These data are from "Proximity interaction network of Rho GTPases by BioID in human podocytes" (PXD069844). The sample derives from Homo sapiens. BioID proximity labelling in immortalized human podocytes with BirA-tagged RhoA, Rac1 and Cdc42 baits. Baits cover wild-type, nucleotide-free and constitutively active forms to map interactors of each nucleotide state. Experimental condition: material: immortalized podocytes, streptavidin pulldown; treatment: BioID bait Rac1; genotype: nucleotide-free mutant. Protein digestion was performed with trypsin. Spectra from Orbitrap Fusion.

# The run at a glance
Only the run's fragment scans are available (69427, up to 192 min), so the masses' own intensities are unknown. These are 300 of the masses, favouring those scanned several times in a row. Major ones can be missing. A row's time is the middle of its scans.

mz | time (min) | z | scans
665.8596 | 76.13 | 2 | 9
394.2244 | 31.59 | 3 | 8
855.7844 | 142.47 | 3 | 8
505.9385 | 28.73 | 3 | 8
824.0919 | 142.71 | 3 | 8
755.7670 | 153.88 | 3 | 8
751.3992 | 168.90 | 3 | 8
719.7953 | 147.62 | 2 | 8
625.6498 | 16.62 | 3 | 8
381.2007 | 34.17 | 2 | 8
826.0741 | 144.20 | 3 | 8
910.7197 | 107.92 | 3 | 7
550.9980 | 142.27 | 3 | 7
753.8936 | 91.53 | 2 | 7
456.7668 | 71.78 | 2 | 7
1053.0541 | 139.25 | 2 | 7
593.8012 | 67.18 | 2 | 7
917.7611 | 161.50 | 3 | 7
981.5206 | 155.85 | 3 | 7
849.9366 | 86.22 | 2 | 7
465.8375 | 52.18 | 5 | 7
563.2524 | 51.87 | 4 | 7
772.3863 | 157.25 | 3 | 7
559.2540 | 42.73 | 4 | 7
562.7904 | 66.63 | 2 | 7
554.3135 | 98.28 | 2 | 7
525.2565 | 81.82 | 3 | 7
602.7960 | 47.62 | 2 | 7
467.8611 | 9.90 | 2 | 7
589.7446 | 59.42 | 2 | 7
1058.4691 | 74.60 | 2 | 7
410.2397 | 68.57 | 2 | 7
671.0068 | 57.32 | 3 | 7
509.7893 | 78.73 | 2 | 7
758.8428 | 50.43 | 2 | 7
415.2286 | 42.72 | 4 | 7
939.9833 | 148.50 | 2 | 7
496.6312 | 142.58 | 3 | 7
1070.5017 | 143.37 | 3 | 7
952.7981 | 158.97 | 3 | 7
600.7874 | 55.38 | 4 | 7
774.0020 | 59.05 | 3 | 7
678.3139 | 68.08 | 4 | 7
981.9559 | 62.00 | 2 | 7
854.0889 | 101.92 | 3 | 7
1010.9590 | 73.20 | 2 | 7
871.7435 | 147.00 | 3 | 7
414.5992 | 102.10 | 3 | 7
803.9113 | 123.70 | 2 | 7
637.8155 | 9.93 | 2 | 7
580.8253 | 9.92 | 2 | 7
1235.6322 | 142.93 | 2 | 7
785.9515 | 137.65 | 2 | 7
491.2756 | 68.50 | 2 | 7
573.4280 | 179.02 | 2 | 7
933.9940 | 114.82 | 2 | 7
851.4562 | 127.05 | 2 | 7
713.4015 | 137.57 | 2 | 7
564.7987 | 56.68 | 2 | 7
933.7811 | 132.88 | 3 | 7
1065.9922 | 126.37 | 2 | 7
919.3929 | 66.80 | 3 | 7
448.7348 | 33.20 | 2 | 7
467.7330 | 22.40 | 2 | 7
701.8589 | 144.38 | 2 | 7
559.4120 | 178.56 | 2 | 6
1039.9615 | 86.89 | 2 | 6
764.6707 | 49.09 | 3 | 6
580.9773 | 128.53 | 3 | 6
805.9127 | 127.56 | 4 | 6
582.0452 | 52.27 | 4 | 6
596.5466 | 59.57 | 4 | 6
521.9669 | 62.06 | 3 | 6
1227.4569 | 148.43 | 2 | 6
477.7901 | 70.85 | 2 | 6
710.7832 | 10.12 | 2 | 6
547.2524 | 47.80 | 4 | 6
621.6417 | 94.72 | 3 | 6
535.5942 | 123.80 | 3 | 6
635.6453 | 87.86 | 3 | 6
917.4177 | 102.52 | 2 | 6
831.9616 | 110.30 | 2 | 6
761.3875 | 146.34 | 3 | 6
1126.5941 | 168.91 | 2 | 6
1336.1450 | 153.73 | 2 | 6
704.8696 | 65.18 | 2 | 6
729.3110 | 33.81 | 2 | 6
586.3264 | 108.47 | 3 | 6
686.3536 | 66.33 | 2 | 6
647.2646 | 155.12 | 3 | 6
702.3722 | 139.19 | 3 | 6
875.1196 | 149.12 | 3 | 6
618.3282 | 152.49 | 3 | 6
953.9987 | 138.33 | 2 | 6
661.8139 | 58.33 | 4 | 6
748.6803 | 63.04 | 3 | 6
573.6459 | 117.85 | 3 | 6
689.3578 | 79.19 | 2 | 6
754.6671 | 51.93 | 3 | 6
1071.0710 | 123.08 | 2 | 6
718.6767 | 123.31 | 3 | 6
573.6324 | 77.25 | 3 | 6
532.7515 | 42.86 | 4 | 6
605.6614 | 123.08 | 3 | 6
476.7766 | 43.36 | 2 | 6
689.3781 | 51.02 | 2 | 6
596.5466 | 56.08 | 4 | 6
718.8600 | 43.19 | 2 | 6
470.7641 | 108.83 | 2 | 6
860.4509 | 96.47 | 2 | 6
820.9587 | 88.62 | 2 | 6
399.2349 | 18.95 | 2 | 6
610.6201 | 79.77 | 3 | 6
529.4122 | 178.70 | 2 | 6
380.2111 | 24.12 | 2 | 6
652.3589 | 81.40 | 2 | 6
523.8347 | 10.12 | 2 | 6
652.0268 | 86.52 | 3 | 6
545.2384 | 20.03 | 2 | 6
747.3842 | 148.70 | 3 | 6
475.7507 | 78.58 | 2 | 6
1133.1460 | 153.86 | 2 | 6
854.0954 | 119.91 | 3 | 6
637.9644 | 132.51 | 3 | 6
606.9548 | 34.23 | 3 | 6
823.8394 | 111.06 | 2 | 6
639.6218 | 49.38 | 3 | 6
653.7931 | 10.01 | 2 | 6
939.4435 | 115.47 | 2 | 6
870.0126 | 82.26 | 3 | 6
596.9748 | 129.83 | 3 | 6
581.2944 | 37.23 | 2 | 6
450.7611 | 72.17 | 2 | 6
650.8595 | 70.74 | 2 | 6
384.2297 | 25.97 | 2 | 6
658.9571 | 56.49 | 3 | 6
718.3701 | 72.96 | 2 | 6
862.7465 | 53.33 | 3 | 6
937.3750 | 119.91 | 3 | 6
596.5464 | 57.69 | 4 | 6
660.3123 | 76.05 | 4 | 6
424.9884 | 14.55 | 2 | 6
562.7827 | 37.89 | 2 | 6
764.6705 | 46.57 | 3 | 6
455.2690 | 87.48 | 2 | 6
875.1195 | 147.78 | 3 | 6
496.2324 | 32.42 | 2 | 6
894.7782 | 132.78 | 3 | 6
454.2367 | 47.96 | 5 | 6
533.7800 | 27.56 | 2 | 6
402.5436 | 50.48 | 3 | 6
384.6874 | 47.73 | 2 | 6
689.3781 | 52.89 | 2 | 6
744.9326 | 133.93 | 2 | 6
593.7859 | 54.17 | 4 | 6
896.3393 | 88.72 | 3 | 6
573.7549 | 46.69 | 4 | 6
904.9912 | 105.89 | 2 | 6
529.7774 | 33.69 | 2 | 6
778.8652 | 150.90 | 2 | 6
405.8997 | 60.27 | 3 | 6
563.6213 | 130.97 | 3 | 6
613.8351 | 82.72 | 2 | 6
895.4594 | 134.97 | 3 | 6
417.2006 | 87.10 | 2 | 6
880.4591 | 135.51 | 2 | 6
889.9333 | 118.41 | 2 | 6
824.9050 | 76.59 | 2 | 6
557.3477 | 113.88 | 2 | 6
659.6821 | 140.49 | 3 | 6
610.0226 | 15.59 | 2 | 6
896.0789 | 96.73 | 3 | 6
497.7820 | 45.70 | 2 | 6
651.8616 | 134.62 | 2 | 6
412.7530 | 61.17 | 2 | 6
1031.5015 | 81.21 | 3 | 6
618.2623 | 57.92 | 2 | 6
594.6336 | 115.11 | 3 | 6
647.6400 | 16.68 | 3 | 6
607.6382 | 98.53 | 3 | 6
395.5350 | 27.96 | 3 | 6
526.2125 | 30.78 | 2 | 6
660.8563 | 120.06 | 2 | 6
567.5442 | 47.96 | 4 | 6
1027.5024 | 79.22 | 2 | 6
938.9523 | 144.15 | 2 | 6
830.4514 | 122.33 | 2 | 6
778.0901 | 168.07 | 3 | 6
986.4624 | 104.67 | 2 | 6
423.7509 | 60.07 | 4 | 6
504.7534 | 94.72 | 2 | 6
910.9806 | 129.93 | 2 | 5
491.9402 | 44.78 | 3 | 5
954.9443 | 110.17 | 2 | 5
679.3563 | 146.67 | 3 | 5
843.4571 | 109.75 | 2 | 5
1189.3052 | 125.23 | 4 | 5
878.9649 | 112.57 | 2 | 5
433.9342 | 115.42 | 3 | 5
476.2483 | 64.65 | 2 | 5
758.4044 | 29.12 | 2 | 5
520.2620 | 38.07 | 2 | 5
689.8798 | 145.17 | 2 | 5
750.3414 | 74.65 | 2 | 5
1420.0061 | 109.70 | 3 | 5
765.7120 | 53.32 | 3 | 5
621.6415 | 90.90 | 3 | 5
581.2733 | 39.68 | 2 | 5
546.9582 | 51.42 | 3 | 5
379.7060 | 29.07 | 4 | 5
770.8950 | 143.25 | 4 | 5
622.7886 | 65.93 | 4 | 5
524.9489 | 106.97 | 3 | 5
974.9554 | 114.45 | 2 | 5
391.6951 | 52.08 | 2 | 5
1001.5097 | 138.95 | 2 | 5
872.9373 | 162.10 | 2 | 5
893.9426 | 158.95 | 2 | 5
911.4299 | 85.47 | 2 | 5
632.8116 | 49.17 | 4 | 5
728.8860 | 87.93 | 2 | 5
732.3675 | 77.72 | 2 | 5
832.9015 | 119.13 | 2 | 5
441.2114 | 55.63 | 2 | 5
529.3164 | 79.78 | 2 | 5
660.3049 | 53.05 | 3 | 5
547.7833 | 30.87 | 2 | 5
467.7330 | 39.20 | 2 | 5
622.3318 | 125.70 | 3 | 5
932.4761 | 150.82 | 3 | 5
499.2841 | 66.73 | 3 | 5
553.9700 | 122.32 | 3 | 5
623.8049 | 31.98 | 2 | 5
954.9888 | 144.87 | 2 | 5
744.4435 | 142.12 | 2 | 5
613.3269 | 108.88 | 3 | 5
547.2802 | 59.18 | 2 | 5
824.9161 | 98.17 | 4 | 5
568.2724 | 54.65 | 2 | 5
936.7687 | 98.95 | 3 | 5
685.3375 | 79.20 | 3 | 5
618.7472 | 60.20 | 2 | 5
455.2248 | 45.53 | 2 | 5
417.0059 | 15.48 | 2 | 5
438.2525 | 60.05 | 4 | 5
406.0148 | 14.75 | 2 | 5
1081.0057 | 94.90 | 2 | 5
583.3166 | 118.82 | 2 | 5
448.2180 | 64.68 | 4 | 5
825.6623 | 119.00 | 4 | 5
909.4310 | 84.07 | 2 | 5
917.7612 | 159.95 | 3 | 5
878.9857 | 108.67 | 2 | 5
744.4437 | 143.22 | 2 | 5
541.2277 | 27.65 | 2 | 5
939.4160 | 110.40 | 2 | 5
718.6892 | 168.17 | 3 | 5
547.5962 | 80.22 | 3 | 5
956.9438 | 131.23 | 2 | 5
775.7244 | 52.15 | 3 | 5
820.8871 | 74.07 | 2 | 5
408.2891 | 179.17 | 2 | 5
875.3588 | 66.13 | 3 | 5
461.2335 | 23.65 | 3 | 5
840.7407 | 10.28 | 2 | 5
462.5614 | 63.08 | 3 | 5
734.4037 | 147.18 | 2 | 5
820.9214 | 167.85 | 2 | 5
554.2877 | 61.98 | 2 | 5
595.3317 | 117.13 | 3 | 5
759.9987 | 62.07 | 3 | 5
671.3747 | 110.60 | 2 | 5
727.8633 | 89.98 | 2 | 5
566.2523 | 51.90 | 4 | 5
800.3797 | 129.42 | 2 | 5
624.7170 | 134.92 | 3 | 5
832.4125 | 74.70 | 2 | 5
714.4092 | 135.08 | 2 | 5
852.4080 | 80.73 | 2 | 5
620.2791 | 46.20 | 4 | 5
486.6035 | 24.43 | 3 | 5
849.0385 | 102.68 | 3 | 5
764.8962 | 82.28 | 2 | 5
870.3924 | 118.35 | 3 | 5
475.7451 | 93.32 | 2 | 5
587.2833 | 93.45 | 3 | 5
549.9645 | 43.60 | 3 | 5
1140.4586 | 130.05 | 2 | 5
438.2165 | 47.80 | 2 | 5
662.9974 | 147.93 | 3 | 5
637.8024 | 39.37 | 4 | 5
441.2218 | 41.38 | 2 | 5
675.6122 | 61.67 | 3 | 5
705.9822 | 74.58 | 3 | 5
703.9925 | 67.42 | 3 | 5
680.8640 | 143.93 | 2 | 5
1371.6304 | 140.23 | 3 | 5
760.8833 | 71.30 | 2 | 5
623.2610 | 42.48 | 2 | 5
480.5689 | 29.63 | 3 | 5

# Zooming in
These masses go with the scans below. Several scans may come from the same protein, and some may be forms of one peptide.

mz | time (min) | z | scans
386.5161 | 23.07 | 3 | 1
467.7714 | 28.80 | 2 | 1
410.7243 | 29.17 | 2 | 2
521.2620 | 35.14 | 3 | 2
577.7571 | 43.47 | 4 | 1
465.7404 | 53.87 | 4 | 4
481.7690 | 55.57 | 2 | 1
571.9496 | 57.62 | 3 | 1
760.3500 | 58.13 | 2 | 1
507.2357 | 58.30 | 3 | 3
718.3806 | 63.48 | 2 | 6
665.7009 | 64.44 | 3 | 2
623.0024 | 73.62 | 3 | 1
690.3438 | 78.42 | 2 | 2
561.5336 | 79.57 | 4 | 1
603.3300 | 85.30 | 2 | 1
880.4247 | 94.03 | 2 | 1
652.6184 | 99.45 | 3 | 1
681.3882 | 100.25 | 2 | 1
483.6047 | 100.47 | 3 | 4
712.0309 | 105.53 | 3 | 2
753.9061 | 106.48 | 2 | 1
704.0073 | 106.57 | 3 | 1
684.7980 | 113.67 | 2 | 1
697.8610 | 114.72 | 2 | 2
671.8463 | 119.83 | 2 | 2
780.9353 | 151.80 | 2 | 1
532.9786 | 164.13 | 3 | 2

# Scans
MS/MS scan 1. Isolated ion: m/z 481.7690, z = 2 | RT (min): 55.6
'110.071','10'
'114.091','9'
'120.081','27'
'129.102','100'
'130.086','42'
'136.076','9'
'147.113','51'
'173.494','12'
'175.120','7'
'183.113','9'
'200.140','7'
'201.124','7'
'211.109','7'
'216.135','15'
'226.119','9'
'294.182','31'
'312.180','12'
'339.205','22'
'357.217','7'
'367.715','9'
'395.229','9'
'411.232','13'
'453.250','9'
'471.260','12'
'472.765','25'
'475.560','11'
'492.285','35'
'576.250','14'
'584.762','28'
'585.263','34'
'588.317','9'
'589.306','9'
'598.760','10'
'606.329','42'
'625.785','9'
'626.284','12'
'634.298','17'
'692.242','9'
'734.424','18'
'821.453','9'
Matched peaks:
y1: 147.11
y2: 294.18
y3: 395.23
y4: 492.29
y5: 606.33
y6: 734.42
y6^2: 367.72
y7: 821.45
y7^2: 411.23
b3: 357.22
b4: 471.26
y1-H2O: 129.10
y1-NH3: 130.09
y5-H2O: 588.32
y5-NH3: 589.31
b2-H2O: 211.11
b3-H2O: 339.21
b4-H2O: 453.25
a1: 114.09
a2: 201.12
prec-H2O^2: 472.77
internal SK: 216.14
imm(F): 120.08
Peptide matches:
1. [+27.9949]-ISKNPTFK, 0.90

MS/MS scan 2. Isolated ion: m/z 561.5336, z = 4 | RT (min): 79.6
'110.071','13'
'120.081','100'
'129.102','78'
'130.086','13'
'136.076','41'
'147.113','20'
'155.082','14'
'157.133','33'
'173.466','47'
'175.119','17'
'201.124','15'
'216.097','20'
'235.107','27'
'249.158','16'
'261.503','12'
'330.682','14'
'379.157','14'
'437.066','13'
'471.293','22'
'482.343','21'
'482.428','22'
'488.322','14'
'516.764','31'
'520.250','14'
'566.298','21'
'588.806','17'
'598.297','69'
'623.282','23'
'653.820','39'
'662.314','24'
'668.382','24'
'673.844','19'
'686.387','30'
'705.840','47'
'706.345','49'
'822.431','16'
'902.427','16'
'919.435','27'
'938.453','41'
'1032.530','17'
Matched peaks:
y1: 147.11
y4: 520.25
y7: 919.44
y8: 1032.53
y8^2: 516.76
y9^2: 598.30
y10^2: 662.31
y11^2: 705.84
b4: 471.29
b6: 686.39
y1-H2O: 129.10
y1-NH3: 130.09
y9-CH4SO^2: 566.30
y10-NH3^2: 653.82
y11-CH4SO^2: 673.84
b6-H2O: 668.38
internal QS: 216.10
internal SF: 235.11
imm(F): 120.08
imm(Y): 136.08
y11^2 13C: 706.35
Peptide matches:
1. KTQLQSFSQYIENRPEM[+15.9949]K, 0.99

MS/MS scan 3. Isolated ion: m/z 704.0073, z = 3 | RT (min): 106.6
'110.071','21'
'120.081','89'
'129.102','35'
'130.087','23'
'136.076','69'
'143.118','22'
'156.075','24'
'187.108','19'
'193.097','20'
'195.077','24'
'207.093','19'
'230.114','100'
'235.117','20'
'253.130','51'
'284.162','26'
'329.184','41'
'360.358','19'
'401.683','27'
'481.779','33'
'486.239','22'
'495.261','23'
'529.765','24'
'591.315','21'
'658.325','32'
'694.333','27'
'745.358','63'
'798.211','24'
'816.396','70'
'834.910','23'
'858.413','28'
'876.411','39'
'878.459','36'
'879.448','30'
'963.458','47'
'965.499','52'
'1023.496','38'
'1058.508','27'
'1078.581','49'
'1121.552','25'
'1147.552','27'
Matched peaks:
y4: 495.26
y5: 658.33
y6: 745.36
y7: 816.40
y8: 963.46
y10: 1121.55
b9: 876.41
b12: 1147.55
y1-H2O: 129.10
y1-NH3: 130.09
b9-H2O: 858.41
b10-H2O^2: 486.24
b11-H2O: 1058.51
b11-H2O^2: 529.77
imm(F): 120.08
imm(Y): 136.08
Peptide matches:
1. KGEQTSSGTLSAFASYFNSK, 0.90

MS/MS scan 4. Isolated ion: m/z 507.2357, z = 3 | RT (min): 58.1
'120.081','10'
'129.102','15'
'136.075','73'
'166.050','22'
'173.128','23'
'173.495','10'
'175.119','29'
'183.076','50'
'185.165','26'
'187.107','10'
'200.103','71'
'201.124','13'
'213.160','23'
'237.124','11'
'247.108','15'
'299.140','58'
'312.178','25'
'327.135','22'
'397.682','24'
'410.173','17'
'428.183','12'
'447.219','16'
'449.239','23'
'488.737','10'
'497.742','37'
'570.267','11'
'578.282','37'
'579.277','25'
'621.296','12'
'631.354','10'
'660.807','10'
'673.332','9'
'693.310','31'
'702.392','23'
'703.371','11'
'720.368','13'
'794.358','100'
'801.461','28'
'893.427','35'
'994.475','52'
Matched peaks:
y1: 175.12
y2: 312.18
y3: 449.24
y4: 578.28
y5: 693.31
y6: 794.36
y6^2: 397.68
y7: 893.43
y7^2: 447.22
y8: 994.48
y8^2: 497.74
y9^2: 579.28
y10^2: 660.81
b2: 200.10
y8-H2O^2: 488.74
y9-H2O^2: 570.27
b2-NH3: 183.08
internal TV-CO: 173.13
internal TV: 201.12
internal YY-CO: 299.14
internal YY: 327.14
internal YYT-H2O: 410.17
internal YYT: 428.18
imm(Y): 136.08
Peptide matches:
1. AQYYTVTDEHHR, 0.99

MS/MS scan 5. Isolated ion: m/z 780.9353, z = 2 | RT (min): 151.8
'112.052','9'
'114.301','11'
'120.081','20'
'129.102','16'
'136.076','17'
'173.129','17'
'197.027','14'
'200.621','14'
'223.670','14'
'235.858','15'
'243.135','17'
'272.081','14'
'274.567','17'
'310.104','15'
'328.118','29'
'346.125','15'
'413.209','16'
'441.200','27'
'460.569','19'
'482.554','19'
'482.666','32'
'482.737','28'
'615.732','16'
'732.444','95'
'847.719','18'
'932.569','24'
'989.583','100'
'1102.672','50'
Matched peaks:
y6: 732.44
y8: 932.57
y9: 989.58
y10: 1102.67
b3: 346.13
b3-H2O: 328.12
b4-H2O: 441.20
imm(F): 120.08
Peptide matches:
1. EESILGSIPLLSFR, 0.90

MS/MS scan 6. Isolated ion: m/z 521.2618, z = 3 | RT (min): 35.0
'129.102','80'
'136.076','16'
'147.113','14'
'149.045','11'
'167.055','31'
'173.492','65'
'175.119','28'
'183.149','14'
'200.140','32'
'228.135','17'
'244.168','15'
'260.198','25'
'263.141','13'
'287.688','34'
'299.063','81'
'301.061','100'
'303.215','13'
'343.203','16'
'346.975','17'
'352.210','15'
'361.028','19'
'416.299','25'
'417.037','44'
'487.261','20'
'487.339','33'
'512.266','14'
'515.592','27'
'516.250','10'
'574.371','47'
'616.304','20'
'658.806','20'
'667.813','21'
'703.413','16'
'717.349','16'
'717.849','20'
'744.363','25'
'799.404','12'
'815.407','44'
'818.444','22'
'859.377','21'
Matched peaks:
y1: 175.12
y2: 303.22
y3: 416.30
y4: 487.34
y4^2: 244.17
y5: 574.37
y5^2: 287.69
y6: 703.41
y6^2: 352.21
y7: 818.44
y11^2: 667.81
y12^2: 717.35
b7: 859.38
y3-NH3^2: 200.14
y6-H2O^2: 343.20
y11-H2O^2: 658.81
prec-NH3^3: 515.59
y12^2 13C: 717.85
Peptide matches:
1. KVEEEEDESALKR, 0.99
Another precursor seems to contribute: NLAQEPSQR, charge 2, m/z 521.77; its peaks: b2 228.14, y4 487.26, y5 616.30, y6 744.36, y7 815.41

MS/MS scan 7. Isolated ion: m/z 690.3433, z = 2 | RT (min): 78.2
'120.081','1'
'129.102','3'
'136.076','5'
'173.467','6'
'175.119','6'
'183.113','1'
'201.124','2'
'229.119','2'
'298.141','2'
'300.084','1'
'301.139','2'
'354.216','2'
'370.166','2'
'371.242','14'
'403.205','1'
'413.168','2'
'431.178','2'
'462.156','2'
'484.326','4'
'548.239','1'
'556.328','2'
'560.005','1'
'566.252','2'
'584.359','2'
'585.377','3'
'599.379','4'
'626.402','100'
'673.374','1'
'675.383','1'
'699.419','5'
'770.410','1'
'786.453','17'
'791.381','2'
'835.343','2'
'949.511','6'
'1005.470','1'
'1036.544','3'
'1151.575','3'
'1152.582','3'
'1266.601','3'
Matched peaks:
y1: 175.12
y8: 949.51
y9: 1036.54
y10: 1151.58
y11: 1266.60
b2: 229.12
b4: 431.18
b4-H2O: 413.17
a2: 201.12
imm(F): 120.08
y10 13C: 1152.58
Peptide matches:
1. LDDSKPSLFSDR, 0.90

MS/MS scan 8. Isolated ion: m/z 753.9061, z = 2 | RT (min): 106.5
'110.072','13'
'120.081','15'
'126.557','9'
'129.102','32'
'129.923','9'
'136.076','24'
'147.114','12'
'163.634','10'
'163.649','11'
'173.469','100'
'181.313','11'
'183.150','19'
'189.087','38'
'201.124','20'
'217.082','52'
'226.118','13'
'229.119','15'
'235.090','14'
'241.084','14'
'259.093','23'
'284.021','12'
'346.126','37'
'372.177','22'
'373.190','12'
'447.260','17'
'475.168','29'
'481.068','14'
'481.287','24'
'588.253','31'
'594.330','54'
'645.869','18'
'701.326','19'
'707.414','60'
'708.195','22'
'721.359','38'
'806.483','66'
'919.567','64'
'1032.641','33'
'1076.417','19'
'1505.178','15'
Matched peaks:
y1: 147.11
y3: 447.26
y4: 594.33
y5: 707.41
y6: 806.48
y7: 919.57
y8: 1032.64
y10^2: 645.87
b2: 217.08
b3: 346.13
b4: 475.17
b5: 588.25
y1-H2O: 129.10
a2: 189.09
internal EE-H2O: 241.08
internal EE: 259.09
internal EEL: 372.18
imm(F): 120.08
Peptide matches:
1. SEEELLVIFNK[+58.0055]K, 0.75

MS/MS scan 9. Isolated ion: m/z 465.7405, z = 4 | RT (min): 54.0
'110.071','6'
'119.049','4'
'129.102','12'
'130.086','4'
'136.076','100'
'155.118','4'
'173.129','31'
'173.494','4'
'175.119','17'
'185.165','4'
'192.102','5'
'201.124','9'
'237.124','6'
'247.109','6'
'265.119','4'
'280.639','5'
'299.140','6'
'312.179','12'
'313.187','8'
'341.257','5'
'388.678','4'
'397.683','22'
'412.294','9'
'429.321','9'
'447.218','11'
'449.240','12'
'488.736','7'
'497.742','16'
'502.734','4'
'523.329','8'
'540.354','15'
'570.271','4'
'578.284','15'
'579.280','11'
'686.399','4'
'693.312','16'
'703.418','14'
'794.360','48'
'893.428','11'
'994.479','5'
Compared with scan 4, this peptide measures about 340.25 Da heavier. Recurring here: scan 4's y5, y6, y6^2, y7, y7^2, y8, y8^2 and y9^2. Shifted by that mass: scan 4's b2 to 540.35 (b5 here).
Matched peaks:
y1: 175.12
y2: 312.18
y3: 449.24
y4: 578.28
y5: 693.31
y6: 794.36
y6^2: 397.68
y7: 893.43
y7^2: 447.22
y8: 994.48
y8^2: 497.74
y9^2: 579.28
b3: 341.26
b4: 412.29
b5: 540.35
b6: 703.42
y4-H2O^2: 280.64
y6-H2O^2: 388.68
y8-H2O^2: 488.74
y9-H2O^2: 570.27
b5-NH3: 523.33
internal TV-CO: 173.13
internal TV: 201.12
internal YT-CO: 237.12
internal YT-H2O: 247.11
internal YT: 265.12
internal LAQ: 313.19
imm(H): 110.07
imm(Y): 136.08
Peptide matches:
1. KVLAQYYTVTDEHHR, 0.99

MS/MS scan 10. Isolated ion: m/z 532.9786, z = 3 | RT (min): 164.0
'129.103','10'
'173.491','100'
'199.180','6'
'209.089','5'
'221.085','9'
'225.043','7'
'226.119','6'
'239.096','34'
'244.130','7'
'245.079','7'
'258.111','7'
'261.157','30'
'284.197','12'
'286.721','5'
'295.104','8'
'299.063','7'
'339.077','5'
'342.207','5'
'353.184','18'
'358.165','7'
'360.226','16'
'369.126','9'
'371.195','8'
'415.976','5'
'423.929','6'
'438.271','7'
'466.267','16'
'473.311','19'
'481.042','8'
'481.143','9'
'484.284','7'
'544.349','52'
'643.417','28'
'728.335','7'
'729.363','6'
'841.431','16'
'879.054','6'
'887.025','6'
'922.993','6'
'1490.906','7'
Matched peaks:
y2: 261.16
y3: 360.23
y4: 473.31
y5: 544.35
y6: 643.42
b2: 258.11
b3: 371.20
b4: 484.28
b7: 841.43
y1-H2O: 129.10
y2-NH3: 244.13
b3-H2O: 353.18
b4-H2O: 466.27
internal DE: 245.08
internal LVA: 284.20
internal LLD: 342.21
internal LDE: 358.17
Peptide matches:
1. EQLLLDELVALVNK, 0.99

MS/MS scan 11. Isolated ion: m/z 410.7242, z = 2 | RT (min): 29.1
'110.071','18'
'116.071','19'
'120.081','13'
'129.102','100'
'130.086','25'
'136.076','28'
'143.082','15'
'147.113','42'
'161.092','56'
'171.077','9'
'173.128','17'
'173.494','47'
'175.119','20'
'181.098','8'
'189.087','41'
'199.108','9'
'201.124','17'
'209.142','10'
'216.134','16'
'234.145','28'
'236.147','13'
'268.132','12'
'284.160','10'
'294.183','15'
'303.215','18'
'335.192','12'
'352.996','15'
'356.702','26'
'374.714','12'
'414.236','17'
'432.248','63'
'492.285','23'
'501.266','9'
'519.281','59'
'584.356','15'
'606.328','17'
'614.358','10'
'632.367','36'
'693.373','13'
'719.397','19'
Matched peaks:
y1: 147.11
y2: 234.15
y3: 335.19
y4: 432.25
y5: 519.28
y6: 632.37
y7: 719.40
b2: 189.09
y1-H2O: 129.10
y1-NH3: 130.09
y2-H2O: 216.13
y4-H2O: 414.24
y5-H2O: 501.27
y6-H2O: 614.36
b2-H2O: 171.08
b3-H2O: 284.16
a2: 161.09
internal SL-CO: 173.13
internal PT-H2O: 181.10
internal PT: 199.11
internal SL: 201.12
Peptide matches:
1. TSLSPTSK, 0.99

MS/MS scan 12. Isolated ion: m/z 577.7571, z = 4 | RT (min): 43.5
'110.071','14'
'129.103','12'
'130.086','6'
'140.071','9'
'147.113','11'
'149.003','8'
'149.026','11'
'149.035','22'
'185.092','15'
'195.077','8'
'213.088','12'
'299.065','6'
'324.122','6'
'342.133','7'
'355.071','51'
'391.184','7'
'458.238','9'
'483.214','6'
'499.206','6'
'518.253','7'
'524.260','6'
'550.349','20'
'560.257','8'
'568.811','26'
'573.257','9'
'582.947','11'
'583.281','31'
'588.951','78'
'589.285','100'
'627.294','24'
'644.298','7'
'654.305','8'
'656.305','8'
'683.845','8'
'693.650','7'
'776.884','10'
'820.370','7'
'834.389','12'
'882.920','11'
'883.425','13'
Matched peaks:
y1: 147.11
y4: 458.24
y5: 573.26
y6: 644.30
y7^2: 391.18
y12^2: 683.85
y14^2: 776.88
y14^3: 518.25
y15^2: 834.39
y16^2: 882.92
y16^3: 588.95
y17^3: 627.29
y18^3: 656.31
b2: 213.09
b3: 342.13
y1-H2O: 129.10
y1-NH3: 130.09
b2-H2O: 195.08
b3-H2O: 324.12
a2: 185.09
imm(H): 110.07
y16^3 13C: 589.29
y16^2 13C: 883.43
Peptide matches:
1. [-17.0265]-QTESDPDADRTTLNHADHSSK, 0.99

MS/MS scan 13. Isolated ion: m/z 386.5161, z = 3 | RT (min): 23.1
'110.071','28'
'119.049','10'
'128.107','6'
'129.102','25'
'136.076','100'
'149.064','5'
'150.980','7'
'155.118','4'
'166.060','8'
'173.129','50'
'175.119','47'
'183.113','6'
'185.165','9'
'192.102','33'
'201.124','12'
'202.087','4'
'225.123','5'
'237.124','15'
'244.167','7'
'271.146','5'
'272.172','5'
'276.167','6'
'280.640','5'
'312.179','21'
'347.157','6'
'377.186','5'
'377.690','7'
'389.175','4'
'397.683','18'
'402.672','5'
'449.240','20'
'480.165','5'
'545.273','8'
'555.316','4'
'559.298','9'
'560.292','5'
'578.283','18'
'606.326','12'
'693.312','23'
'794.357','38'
Compared with scan 4, the neutral mass is about 362.16 Da lighter. The peaks in common include that scan's y1, y2, y3, y4, y5, y6 and y6^2.
Matched peaks:
y1: 175.12
y2: 312.18
y3: 449.24
y3^2: 225.12
y4: 578.28
y5: 693.31
y5^2: 347.16
y6: 794.36
y6^2: 397.68
y4-H2O^2: 280.64
a2: 237.12
internal TV-CO: 173.13
internal TV-H2O: 183.11
internal TV: 201.12
imm(H): 110.07
imm(Y): 136.08
Peptide matches:
1. YTVTDEHHR, 0.99

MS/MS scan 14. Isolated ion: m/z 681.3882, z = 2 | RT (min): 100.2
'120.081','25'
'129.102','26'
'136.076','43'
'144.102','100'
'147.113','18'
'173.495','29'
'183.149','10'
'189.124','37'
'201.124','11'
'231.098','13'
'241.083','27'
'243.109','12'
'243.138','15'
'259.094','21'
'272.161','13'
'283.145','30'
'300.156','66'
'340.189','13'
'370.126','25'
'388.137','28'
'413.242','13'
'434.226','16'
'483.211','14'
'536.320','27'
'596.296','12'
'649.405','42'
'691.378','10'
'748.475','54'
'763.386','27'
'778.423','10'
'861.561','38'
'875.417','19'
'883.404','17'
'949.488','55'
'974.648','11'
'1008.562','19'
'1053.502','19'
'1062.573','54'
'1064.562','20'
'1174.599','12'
Matched peaks:
y1: 147.11
y4: 536.32
y5: 649.41
y6: 748.48
y7: 861.56
y8: 974.65
b2: 259.09
b3: 388.14
y1-H2O: 129.10
b2-H2O: 241.08
b3-H2O: 370.13
b4-H2O: 483.21
b5-H2O: 596.30
a2: 231.10
imm(F): 120.08
Peptide matches:
1. EEELLVIFNKK, 0.99

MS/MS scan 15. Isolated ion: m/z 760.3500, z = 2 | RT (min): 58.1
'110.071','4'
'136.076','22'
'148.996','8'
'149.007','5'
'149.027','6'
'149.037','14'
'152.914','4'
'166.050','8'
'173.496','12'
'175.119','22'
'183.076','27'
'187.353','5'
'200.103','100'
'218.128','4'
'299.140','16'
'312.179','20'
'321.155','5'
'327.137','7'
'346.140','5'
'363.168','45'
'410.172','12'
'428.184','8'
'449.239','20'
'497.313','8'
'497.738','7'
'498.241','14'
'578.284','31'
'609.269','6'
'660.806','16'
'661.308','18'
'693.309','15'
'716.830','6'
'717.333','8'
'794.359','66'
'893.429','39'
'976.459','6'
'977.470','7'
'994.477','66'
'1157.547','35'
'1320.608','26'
Same neutral mass as scan 4, at another charge and at about the same time. The peaks in common include that scan's y3, y4, y5, y6, y7, y8, y8^2 and y10^2.
Matched peaks:
y1: 175.12
y2: 312.18
y3: 449.24
y4: 578.28
y5: 693.31
y6: 794.36
y7: 893.43
y8: 994.48
y8^2: 497.74
y9: 1157.55
y10: 1320.61
y10^2: 660.81
b2: 200.10
b3: 363.17
y8-H2O: 976.46
b2-NH3: 183.08
b3-NH3: 346.14
b5-H2O: 609.27
internal YY-CO: 299.14
internal YY: 327.14
internal YYT-H2O: 410.17
internal YYT: 428.18
imm(H): 110.07
imm(Y): 136.08
y10^2 13C: 661.31
Peptide matches:
1. AQYYTVTDEHHR, 0.99

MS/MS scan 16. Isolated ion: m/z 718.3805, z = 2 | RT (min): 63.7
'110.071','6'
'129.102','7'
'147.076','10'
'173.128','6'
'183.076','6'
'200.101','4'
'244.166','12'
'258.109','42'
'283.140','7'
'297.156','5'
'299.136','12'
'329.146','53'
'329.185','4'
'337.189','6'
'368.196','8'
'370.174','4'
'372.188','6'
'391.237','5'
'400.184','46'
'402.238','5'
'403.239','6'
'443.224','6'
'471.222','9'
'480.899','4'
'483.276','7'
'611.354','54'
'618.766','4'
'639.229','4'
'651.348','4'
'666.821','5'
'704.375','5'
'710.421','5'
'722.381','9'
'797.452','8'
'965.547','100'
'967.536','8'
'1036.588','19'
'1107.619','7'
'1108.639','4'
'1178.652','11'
Matched peaks:
y8: 965.55
y8^2: 483.28
y9: 1036.59
b5: 400.18
b6: 471.22
y1-H2O: 129.10
a5: 372.19
a6: 443.22
Peptide matches:
1. GGTPSAFDRILSSK, 0.60

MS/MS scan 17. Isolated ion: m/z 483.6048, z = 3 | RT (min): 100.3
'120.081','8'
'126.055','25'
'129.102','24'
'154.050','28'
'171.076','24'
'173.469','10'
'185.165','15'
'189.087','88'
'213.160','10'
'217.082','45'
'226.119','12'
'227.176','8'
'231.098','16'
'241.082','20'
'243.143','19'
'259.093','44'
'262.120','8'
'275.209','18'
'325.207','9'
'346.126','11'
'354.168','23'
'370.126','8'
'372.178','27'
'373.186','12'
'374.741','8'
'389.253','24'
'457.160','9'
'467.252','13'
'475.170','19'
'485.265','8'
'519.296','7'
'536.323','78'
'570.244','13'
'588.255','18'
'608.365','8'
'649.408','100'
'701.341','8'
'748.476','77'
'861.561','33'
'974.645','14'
Relative to scan 14, this peptide measures about 87.03 Da heavier. The peaks in common include scan 14's y4, y5, y6, y7 and y8. Moved by the same mass: that scan's b2 to 346.13 (b3 here), b3 to 475.17 (b4 here).
Matched peaks:
y2: 275.21
y3: 389.25
y4: 536.32
y5: 649.41
y5^2: 325.21
y6: 748.48
y6^2: 374.74
y7: 861.56
y8: 974.65
b2: 217.08
b3: 346.13
b4: 475.17
b5: 588.26
b6: 701.34
y1-H2O: 129.10
y4-NH3: 519.30
b4-H2O: 457.16
b5-H2O: 570.24
a2: 189.09
internal LV-CO: 185.17
internal LV: 213.16
internal LL: 227.18
internal EE-CO: 231.10
internal EE-H2O: 241.08
internal EE: 259.09
internal FN: 262.12
internal EEL-H2O: 354.17
internal EEL: 372.18
internal EELL: 485.27
imm(F): 120.08
Peptide matches:
1. SEEELLVIFNKK, 0.99

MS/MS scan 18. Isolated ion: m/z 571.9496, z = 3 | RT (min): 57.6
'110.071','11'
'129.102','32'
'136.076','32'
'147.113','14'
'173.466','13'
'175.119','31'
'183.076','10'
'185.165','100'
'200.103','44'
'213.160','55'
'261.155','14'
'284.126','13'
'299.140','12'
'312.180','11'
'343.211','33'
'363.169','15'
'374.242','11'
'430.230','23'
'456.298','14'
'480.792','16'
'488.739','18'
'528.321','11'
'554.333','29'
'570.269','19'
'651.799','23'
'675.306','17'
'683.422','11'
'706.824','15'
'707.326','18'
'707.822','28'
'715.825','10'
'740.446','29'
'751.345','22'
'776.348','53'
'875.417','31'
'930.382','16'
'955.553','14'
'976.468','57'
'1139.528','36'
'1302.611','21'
Matched peaks:
y1: 175.12
y2: 312.18
y5: 675.31
y6: 776.35
y7: 875.42
y8: 976.47
y8^2: 488.74
y9: 1139.53
y9^2: 570.27
y10: 1302.61
y10^2: 651.80
y11^2: 715.83
y12^2: 751.35
b2: 213.16
y11-H2O^2: 706.82
y11-NH3^2: 707.33
a2: 185.17
internal AQ: 200.10
internal AQY: 363.17
imm(H): 110.07
imm(Y): 136.08
y11-NH3^2 13C: 707.82
Peptide matches:
1. VLAQYYTVTD[-18.0106]EHHR, 0.65
2. VLAQYYTVTDE[-18.0106]HHR, 0.15
3. VLAQYYTVT[-18.0106]DEHHR, 0.05
Too few site-determining ions to place the modification firmly.

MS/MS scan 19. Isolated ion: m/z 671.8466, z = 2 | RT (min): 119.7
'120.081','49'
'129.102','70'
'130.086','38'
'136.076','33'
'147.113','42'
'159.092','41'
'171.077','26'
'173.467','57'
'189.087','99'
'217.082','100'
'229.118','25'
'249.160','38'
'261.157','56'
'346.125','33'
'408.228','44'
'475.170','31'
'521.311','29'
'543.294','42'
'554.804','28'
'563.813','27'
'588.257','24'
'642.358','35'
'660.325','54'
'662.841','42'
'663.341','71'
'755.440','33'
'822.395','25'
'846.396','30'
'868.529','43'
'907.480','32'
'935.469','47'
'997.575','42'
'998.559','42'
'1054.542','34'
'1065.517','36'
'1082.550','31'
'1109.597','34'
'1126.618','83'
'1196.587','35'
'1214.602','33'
Matched peaks: no ion series assigned
Peptide matches: unidentified

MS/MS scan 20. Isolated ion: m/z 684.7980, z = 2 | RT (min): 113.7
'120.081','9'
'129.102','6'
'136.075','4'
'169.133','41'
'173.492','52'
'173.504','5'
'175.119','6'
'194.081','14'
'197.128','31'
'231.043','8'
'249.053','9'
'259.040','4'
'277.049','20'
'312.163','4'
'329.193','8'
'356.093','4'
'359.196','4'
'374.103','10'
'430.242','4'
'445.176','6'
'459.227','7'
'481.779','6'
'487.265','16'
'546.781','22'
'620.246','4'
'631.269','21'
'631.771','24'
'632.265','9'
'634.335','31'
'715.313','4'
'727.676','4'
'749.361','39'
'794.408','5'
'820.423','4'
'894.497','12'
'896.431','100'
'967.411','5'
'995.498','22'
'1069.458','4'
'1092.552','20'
Matched peaks:
y1: 175.12
y3: 329.19
y4: 430.24
y5: 487.27
y6: 634.34
y7: 749.36
y8: 896.43
y9: 995.50
y10: 1092.55
y10^2: 546.78
b2: 277.05
b3: 374.10
b5: 620.25
b2-H2O: 259.04
b3-H2O: 356.09
a2: 249.05
internal PV-CO: 169.13
internal PV: 197.13
internal DPVF: 459.23
imm(F): 120.08
Peptide matches:
1. C[+58.0055]DPVFDFGTGPR, 0.99

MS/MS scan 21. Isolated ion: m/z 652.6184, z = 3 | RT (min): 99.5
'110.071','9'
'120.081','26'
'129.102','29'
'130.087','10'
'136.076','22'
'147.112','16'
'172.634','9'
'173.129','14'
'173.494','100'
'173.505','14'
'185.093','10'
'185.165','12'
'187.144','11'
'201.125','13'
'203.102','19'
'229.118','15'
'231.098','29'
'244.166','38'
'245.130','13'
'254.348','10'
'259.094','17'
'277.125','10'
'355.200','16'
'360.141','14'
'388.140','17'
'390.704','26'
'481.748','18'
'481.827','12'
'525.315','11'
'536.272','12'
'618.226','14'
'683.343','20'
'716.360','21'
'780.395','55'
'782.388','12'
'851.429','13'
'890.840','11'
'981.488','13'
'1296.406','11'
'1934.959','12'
Matched peaks:
y1: 147.11
y2: 244.17
y4: 536.27
y5: 683.34
y6: 780.40
y6^2: 390.70
b2: 231.10
b3: 360.14
b5: 618.23
y1-H2O: 129.10
y1-NH3: 130.09
y3-H2O: 355.20
a2: 203.10
internal LD-CO: 201.13
internal LD: 229.12
internal PF: 245.13
internal EE: 259.09
imm(F): 120.08
imm(Y): 136.08
Peptide matches:
1. TEEEELDESNPFYEPK, 0.99

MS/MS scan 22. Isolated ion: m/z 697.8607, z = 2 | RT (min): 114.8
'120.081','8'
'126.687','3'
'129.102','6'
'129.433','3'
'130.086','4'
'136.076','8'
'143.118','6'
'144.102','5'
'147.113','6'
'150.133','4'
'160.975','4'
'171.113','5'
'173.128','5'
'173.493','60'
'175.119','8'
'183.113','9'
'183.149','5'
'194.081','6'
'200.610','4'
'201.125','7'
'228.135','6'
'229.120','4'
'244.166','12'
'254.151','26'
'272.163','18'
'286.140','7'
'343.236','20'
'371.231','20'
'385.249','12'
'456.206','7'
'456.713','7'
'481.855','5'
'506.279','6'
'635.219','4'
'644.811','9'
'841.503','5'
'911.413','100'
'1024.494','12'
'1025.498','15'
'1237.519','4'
Matched peaks:
y1: 175.12
y4: 506.28
y7: 911.41
y7^2: 456.21
y8: 1024.49
b2: 201.13
b3: 272.16
b4: 371.23
b2-H2O: 183.11
b3-H2O: 254.15
a2: 173.13
a3: 244.17
a4: 343.24
internal AV-CO: 143.12
internal AV: 171.11
internal TAVI: 385.25
imm(F): 120.08
imm(Y): 136.08
y8 13C: 1025.50
Peptide matches:
1. VTAVIPC[+58.0055]FPYAR, 0.99

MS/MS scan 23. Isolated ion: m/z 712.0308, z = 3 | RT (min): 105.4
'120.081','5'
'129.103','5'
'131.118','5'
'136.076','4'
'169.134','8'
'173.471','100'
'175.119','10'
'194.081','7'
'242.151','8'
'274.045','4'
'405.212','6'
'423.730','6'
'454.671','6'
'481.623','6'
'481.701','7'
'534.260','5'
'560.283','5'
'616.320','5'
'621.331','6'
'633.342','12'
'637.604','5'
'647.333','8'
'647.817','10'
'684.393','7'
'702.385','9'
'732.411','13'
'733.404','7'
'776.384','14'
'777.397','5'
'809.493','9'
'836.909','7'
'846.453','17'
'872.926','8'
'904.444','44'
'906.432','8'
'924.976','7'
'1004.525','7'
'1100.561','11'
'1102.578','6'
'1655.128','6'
Matched peaks:
y1: 175.12
y3: 405.21
y4: 534.26
y5: 647.33
y6: 776.38
y7: 904.44
y9: 1100.56
y16^2: 924.98
internal PPPNNL: 633.34
Peptide matches:
1. STPPPNNLVNPVQELETER, 0.90

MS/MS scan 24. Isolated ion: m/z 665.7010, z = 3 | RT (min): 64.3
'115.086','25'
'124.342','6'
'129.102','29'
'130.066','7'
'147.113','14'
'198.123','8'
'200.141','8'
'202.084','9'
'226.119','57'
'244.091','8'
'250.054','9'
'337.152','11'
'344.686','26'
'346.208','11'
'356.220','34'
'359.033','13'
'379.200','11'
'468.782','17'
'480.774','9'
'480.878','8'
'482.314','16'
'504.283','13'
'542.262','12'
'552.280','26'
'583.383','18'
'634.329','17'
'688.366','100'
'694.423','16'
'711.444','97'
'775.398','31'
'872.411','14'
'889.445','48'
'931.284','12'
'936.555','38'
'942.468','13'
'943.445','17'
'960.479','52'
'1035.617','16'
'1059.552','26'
Matched peaks:
y1: 147.11
y3: 346.21
y5: 504.28
y7: 688.37
y7^2: 344.69
y8: 775.40
y9: 889.45
y10: 960.48
y11: 1059.55
b5: 583.38
b6: 711.44
b6^2: 356.22
b8: 936.56
b8^2: 468.78
b9: 1035.62
y1-H2O: 129.10
y8-H2O^2: 379.20
y9-NH3: 872.41
y10-H2O: 942.47
y10-NH3: 943.45
y13-NH3^2: 634.33
b6-NH3: 694.42
internal QP-CO: 198.12
internal NS: 202.08
internal QP: 226.12
internal PSSAAQ: 542.26
Peptide matches:
1. KLLEVQPQVANSPSSAAQK, 0.99

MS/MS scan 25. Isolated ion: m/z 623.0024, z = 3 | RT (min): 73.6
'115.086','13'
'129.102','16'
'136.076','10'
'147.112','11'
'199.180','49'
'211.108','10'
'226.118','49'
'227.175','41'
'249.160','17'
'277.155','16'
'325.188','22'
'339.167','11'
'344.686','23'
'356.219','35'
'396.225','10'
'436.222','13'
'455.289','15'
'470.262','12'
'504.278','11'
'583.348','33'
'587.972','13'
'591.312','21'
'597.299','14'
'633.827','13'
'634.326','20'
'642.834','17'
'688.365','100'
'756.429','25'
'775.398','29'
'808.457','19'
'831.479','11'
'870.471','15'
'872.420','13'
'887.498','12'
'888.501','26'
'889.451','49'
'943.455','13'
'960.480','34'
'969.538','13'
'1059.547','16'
Against scan 24, the neutral mass is about 128.10 Da lighter. The peaks in common include scan 24's y1, y5, y7, y7^2, y8, y10 and y11. Shifted by that mass: that scan's b5 to 455.29 (b4 here), b6 to 583.35 (b5 here), b8 to 808.46 (b7 here).
Matched peaks:
y1: 147.11
y5: 504.28
y6: 591.31
y7: 688.37
y7^2: 344.69
y8: 775.40
y10: 960.48
y11: 1059.55
y13^2: 642.83
b2: 227.18
b3: 356.22
b4: 455.29
b5: 583.35
b7: 808.46
y1-H2O: 129.10
y9-NH3: 872.42
y9-H2O^2: 436.22
y10-NH3: 943.46
y13-H2O^2: 633.83
y13-NH3^2: 634.33
a2: 199.18
internal QP: 226.12
internal VQP: 325.19
internal PQVA: 396.23
internal LEVQ: 470.26
internal PQVANS: 597.30
Peptide matches:
1. LLEVQPQVANSPSSAAQK, 0.99

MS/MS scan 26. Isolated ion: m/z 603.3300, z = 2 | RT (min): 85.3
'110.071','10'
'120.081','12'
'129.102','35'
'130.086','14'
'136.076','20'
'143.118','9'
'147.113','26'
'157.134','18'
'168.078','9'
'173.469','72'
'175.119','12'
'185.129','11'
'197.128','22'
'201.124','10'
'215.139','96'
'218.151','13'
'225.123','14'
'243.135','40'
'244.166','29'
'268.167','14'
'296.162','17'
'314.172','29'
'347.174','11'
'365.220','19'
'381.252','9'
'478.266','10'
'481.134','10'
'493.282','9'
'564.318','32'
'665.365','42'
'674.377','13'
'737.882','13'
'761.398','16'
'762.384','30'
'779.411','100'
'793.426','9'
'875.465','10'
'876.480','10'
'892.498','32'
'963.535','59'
Matched peaks:
y1: 147.11
y2: 218.15
y3: 365.22
y4: 493.28
y5: 564.32
y6: 665.37
y7: 779.41
y8: 892.50
y9: 963.54
b2: 243.14
b3: 314.17
y1-H2O: 129.10
y1-NH3: 130.09
y2-NH3: 201.12
y7-H2O: 761.40
y7-NH3: 762.38
y8-NH3: 875.47
b2-H2O: 225.12
b3-H2O: 296.16
a2: 215.14
internal LA-CO: 157.13
internal LA: 185.13
internal AQF: 347.17
imm(F): 120.08
Peptide matches:
1. ELALNTAQFAK, 0.99

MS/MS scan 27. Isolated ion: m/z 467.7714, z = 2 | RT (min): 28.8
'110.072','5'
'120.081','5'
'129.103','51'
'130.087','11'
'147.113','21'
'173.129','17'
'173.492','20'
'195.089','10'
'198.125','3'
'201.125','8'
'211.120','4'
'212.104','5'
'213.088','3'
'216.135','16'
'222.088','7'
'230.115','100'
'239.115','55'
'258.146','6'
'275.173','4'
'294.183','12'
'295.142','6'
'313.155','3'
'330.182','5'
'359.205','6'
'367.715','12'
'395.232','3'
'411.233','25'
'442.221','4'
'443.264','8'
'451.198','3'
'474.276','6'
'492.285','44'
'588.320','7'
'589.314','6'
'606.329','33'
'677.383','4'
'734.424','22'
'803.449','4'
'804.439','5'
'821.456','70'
Against scan 1, the neutral mass is about 28.00 Da lighter. Recurring here: scan 1's y2, y3, y4, y5, y6, y6^2, y7 and y7^2. Shifted by that mass: that scan's b4 to 443.26.
Matched peaks:
y1: 147.11
y2: 294.18
y3: 395.23
y4: 492.29
y5: 606.33
y6: 734.42
y6^2: 367.72
y7: 821.46
y7^2: 411.23
b2: 201.13
b4: 443.26
y1-H2O: 129.10
y1-NH3: 130.09
y4-H2O: 474.28
y5-H2O: 588.32
y6-NH3^2: 359.21
y7-H2O: 803.45
a2: 173.13
internal SK-H2O: 198.13
internal NP: 212.10
internal SK: 216.14
internal NPT-H2O: 295.14
internal NPT: 313.16
internal SKN: 330.18
imm(F): 120.08
Peptide matches:
1. ISKNPTFK, 0.99

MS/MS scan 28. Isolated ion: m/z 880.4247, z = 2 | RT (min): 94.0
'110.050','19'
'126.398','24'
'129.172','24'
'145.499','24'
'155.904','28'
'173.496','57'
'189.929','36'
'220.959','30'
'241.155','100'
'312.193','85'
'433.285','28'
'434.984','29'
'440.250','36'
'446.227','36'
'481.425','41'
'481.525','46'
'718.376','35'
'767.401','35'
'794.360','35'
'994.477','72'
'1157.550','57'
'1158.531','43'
Matched peaks:
y6: 794.36
y8: 994.48
y9: 1157.55
b2: 241.16
b3: 312.19
b4: 440.25
Peptide matches:
1. [+27.9949]-VLAQYYTVTDEHHR, 0.40

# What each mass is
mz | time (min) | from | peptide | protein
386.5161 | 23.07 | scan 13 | YTVTDEHHR | LYAR
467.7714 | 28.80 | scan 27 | ISKNPTFK | LYAR
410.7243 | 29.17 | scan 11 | TSLSPTSK | EHBP1
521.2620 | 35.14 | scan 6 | KVEEEEDESALKR | MCM6
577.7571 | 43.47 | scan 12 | [-17.0265]-QTESDPDADRTTLNHADHSSK | EHBP1
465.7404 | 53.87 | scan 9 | KVLAQYYTVTDEHHR | LYAR
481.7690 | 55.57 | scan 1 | [+27.9949]-ISKNPTFK | LYAR
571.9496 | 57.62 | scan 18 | VLAQYYTVTD[-18.0106]EHHR (site uncertain) | LYAR
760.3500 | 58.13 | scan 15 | AQYYTVTDEHHR | LYAR
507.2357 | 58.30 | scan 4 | AQYYTVTDEHHR | LYAR
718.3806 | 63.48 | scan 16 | GGTPSAFDRILSSK (uncertain) | PFKL, if the peptide is right
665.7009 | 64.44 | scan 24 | KLLEVQPQVANSPSSAAQK | EHBP1
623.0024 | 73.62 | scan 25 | LLEVQPQVANSPSSAAQK | EHBP1
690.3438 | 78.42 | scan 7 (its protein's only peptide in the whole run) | LDDSKPSLFSDR | RUNX2 (rests on one peptide)
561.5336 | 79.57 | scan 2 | KTQLQSFSQYIENRPEM[+15.9949]K | EHBP1
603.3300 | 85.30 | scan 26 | ELALNTAQFAK | SNX1
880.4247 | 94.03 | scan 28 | [+27.9949]-VLAQYYTVTDEHHR (only a guess) | LYAR, if the peptide is right
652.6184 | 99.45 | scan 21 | TEEEELDESNPFYEPK | EHBP1
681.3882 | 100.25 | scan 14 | EEELLVIFNKK | LYAR
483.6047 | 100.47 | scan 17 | SEEELLVIFNKK | LYAR
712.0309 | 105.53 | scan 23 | STPPPNNLVNPVQELETER | EHBP1
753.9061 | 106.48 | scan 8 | SEEELLVIFNK[+58.0055]K (uncertain) | LYAR, if the peptide is right
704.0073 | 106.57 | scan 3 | KGEQTSSGTLSAFASYFNSK | DAB2
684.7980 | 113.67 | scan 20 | C[+58.0055]DPVFDFGTGPR | EIF2A
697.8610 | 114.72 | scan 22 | VTAVIPC[+58.0055]FPYAR | PRPS1 (or a close relative)
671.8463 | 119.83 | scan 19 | unlabelled | -
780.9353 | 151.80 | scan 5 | EESILGSIPLLSFR | PLEKHA6
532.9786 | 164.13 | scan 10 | EQLLLDELVALVNK | EHBP1

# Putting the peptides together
- Scans 1, 4, 9, 13, 14, 15, 17, 18 and 27: 7 peptides of Cell growth-regulating nucleolar protein (LYAR, Q9NX58). These scans cover residues 335-369 of its 379 residues. Scans 8 and 28 may belong here too.
- Scans 2, 10, 11, 12, 21, 23, 24 and 25: 8 peptides of EH domain-binding protein 1 (EHBP1, Q8NDI1). These scans cover residues 361-395, 756-763, 784-804, 953-971, 1014-1031 and 1175-1188 of its 1231 residues.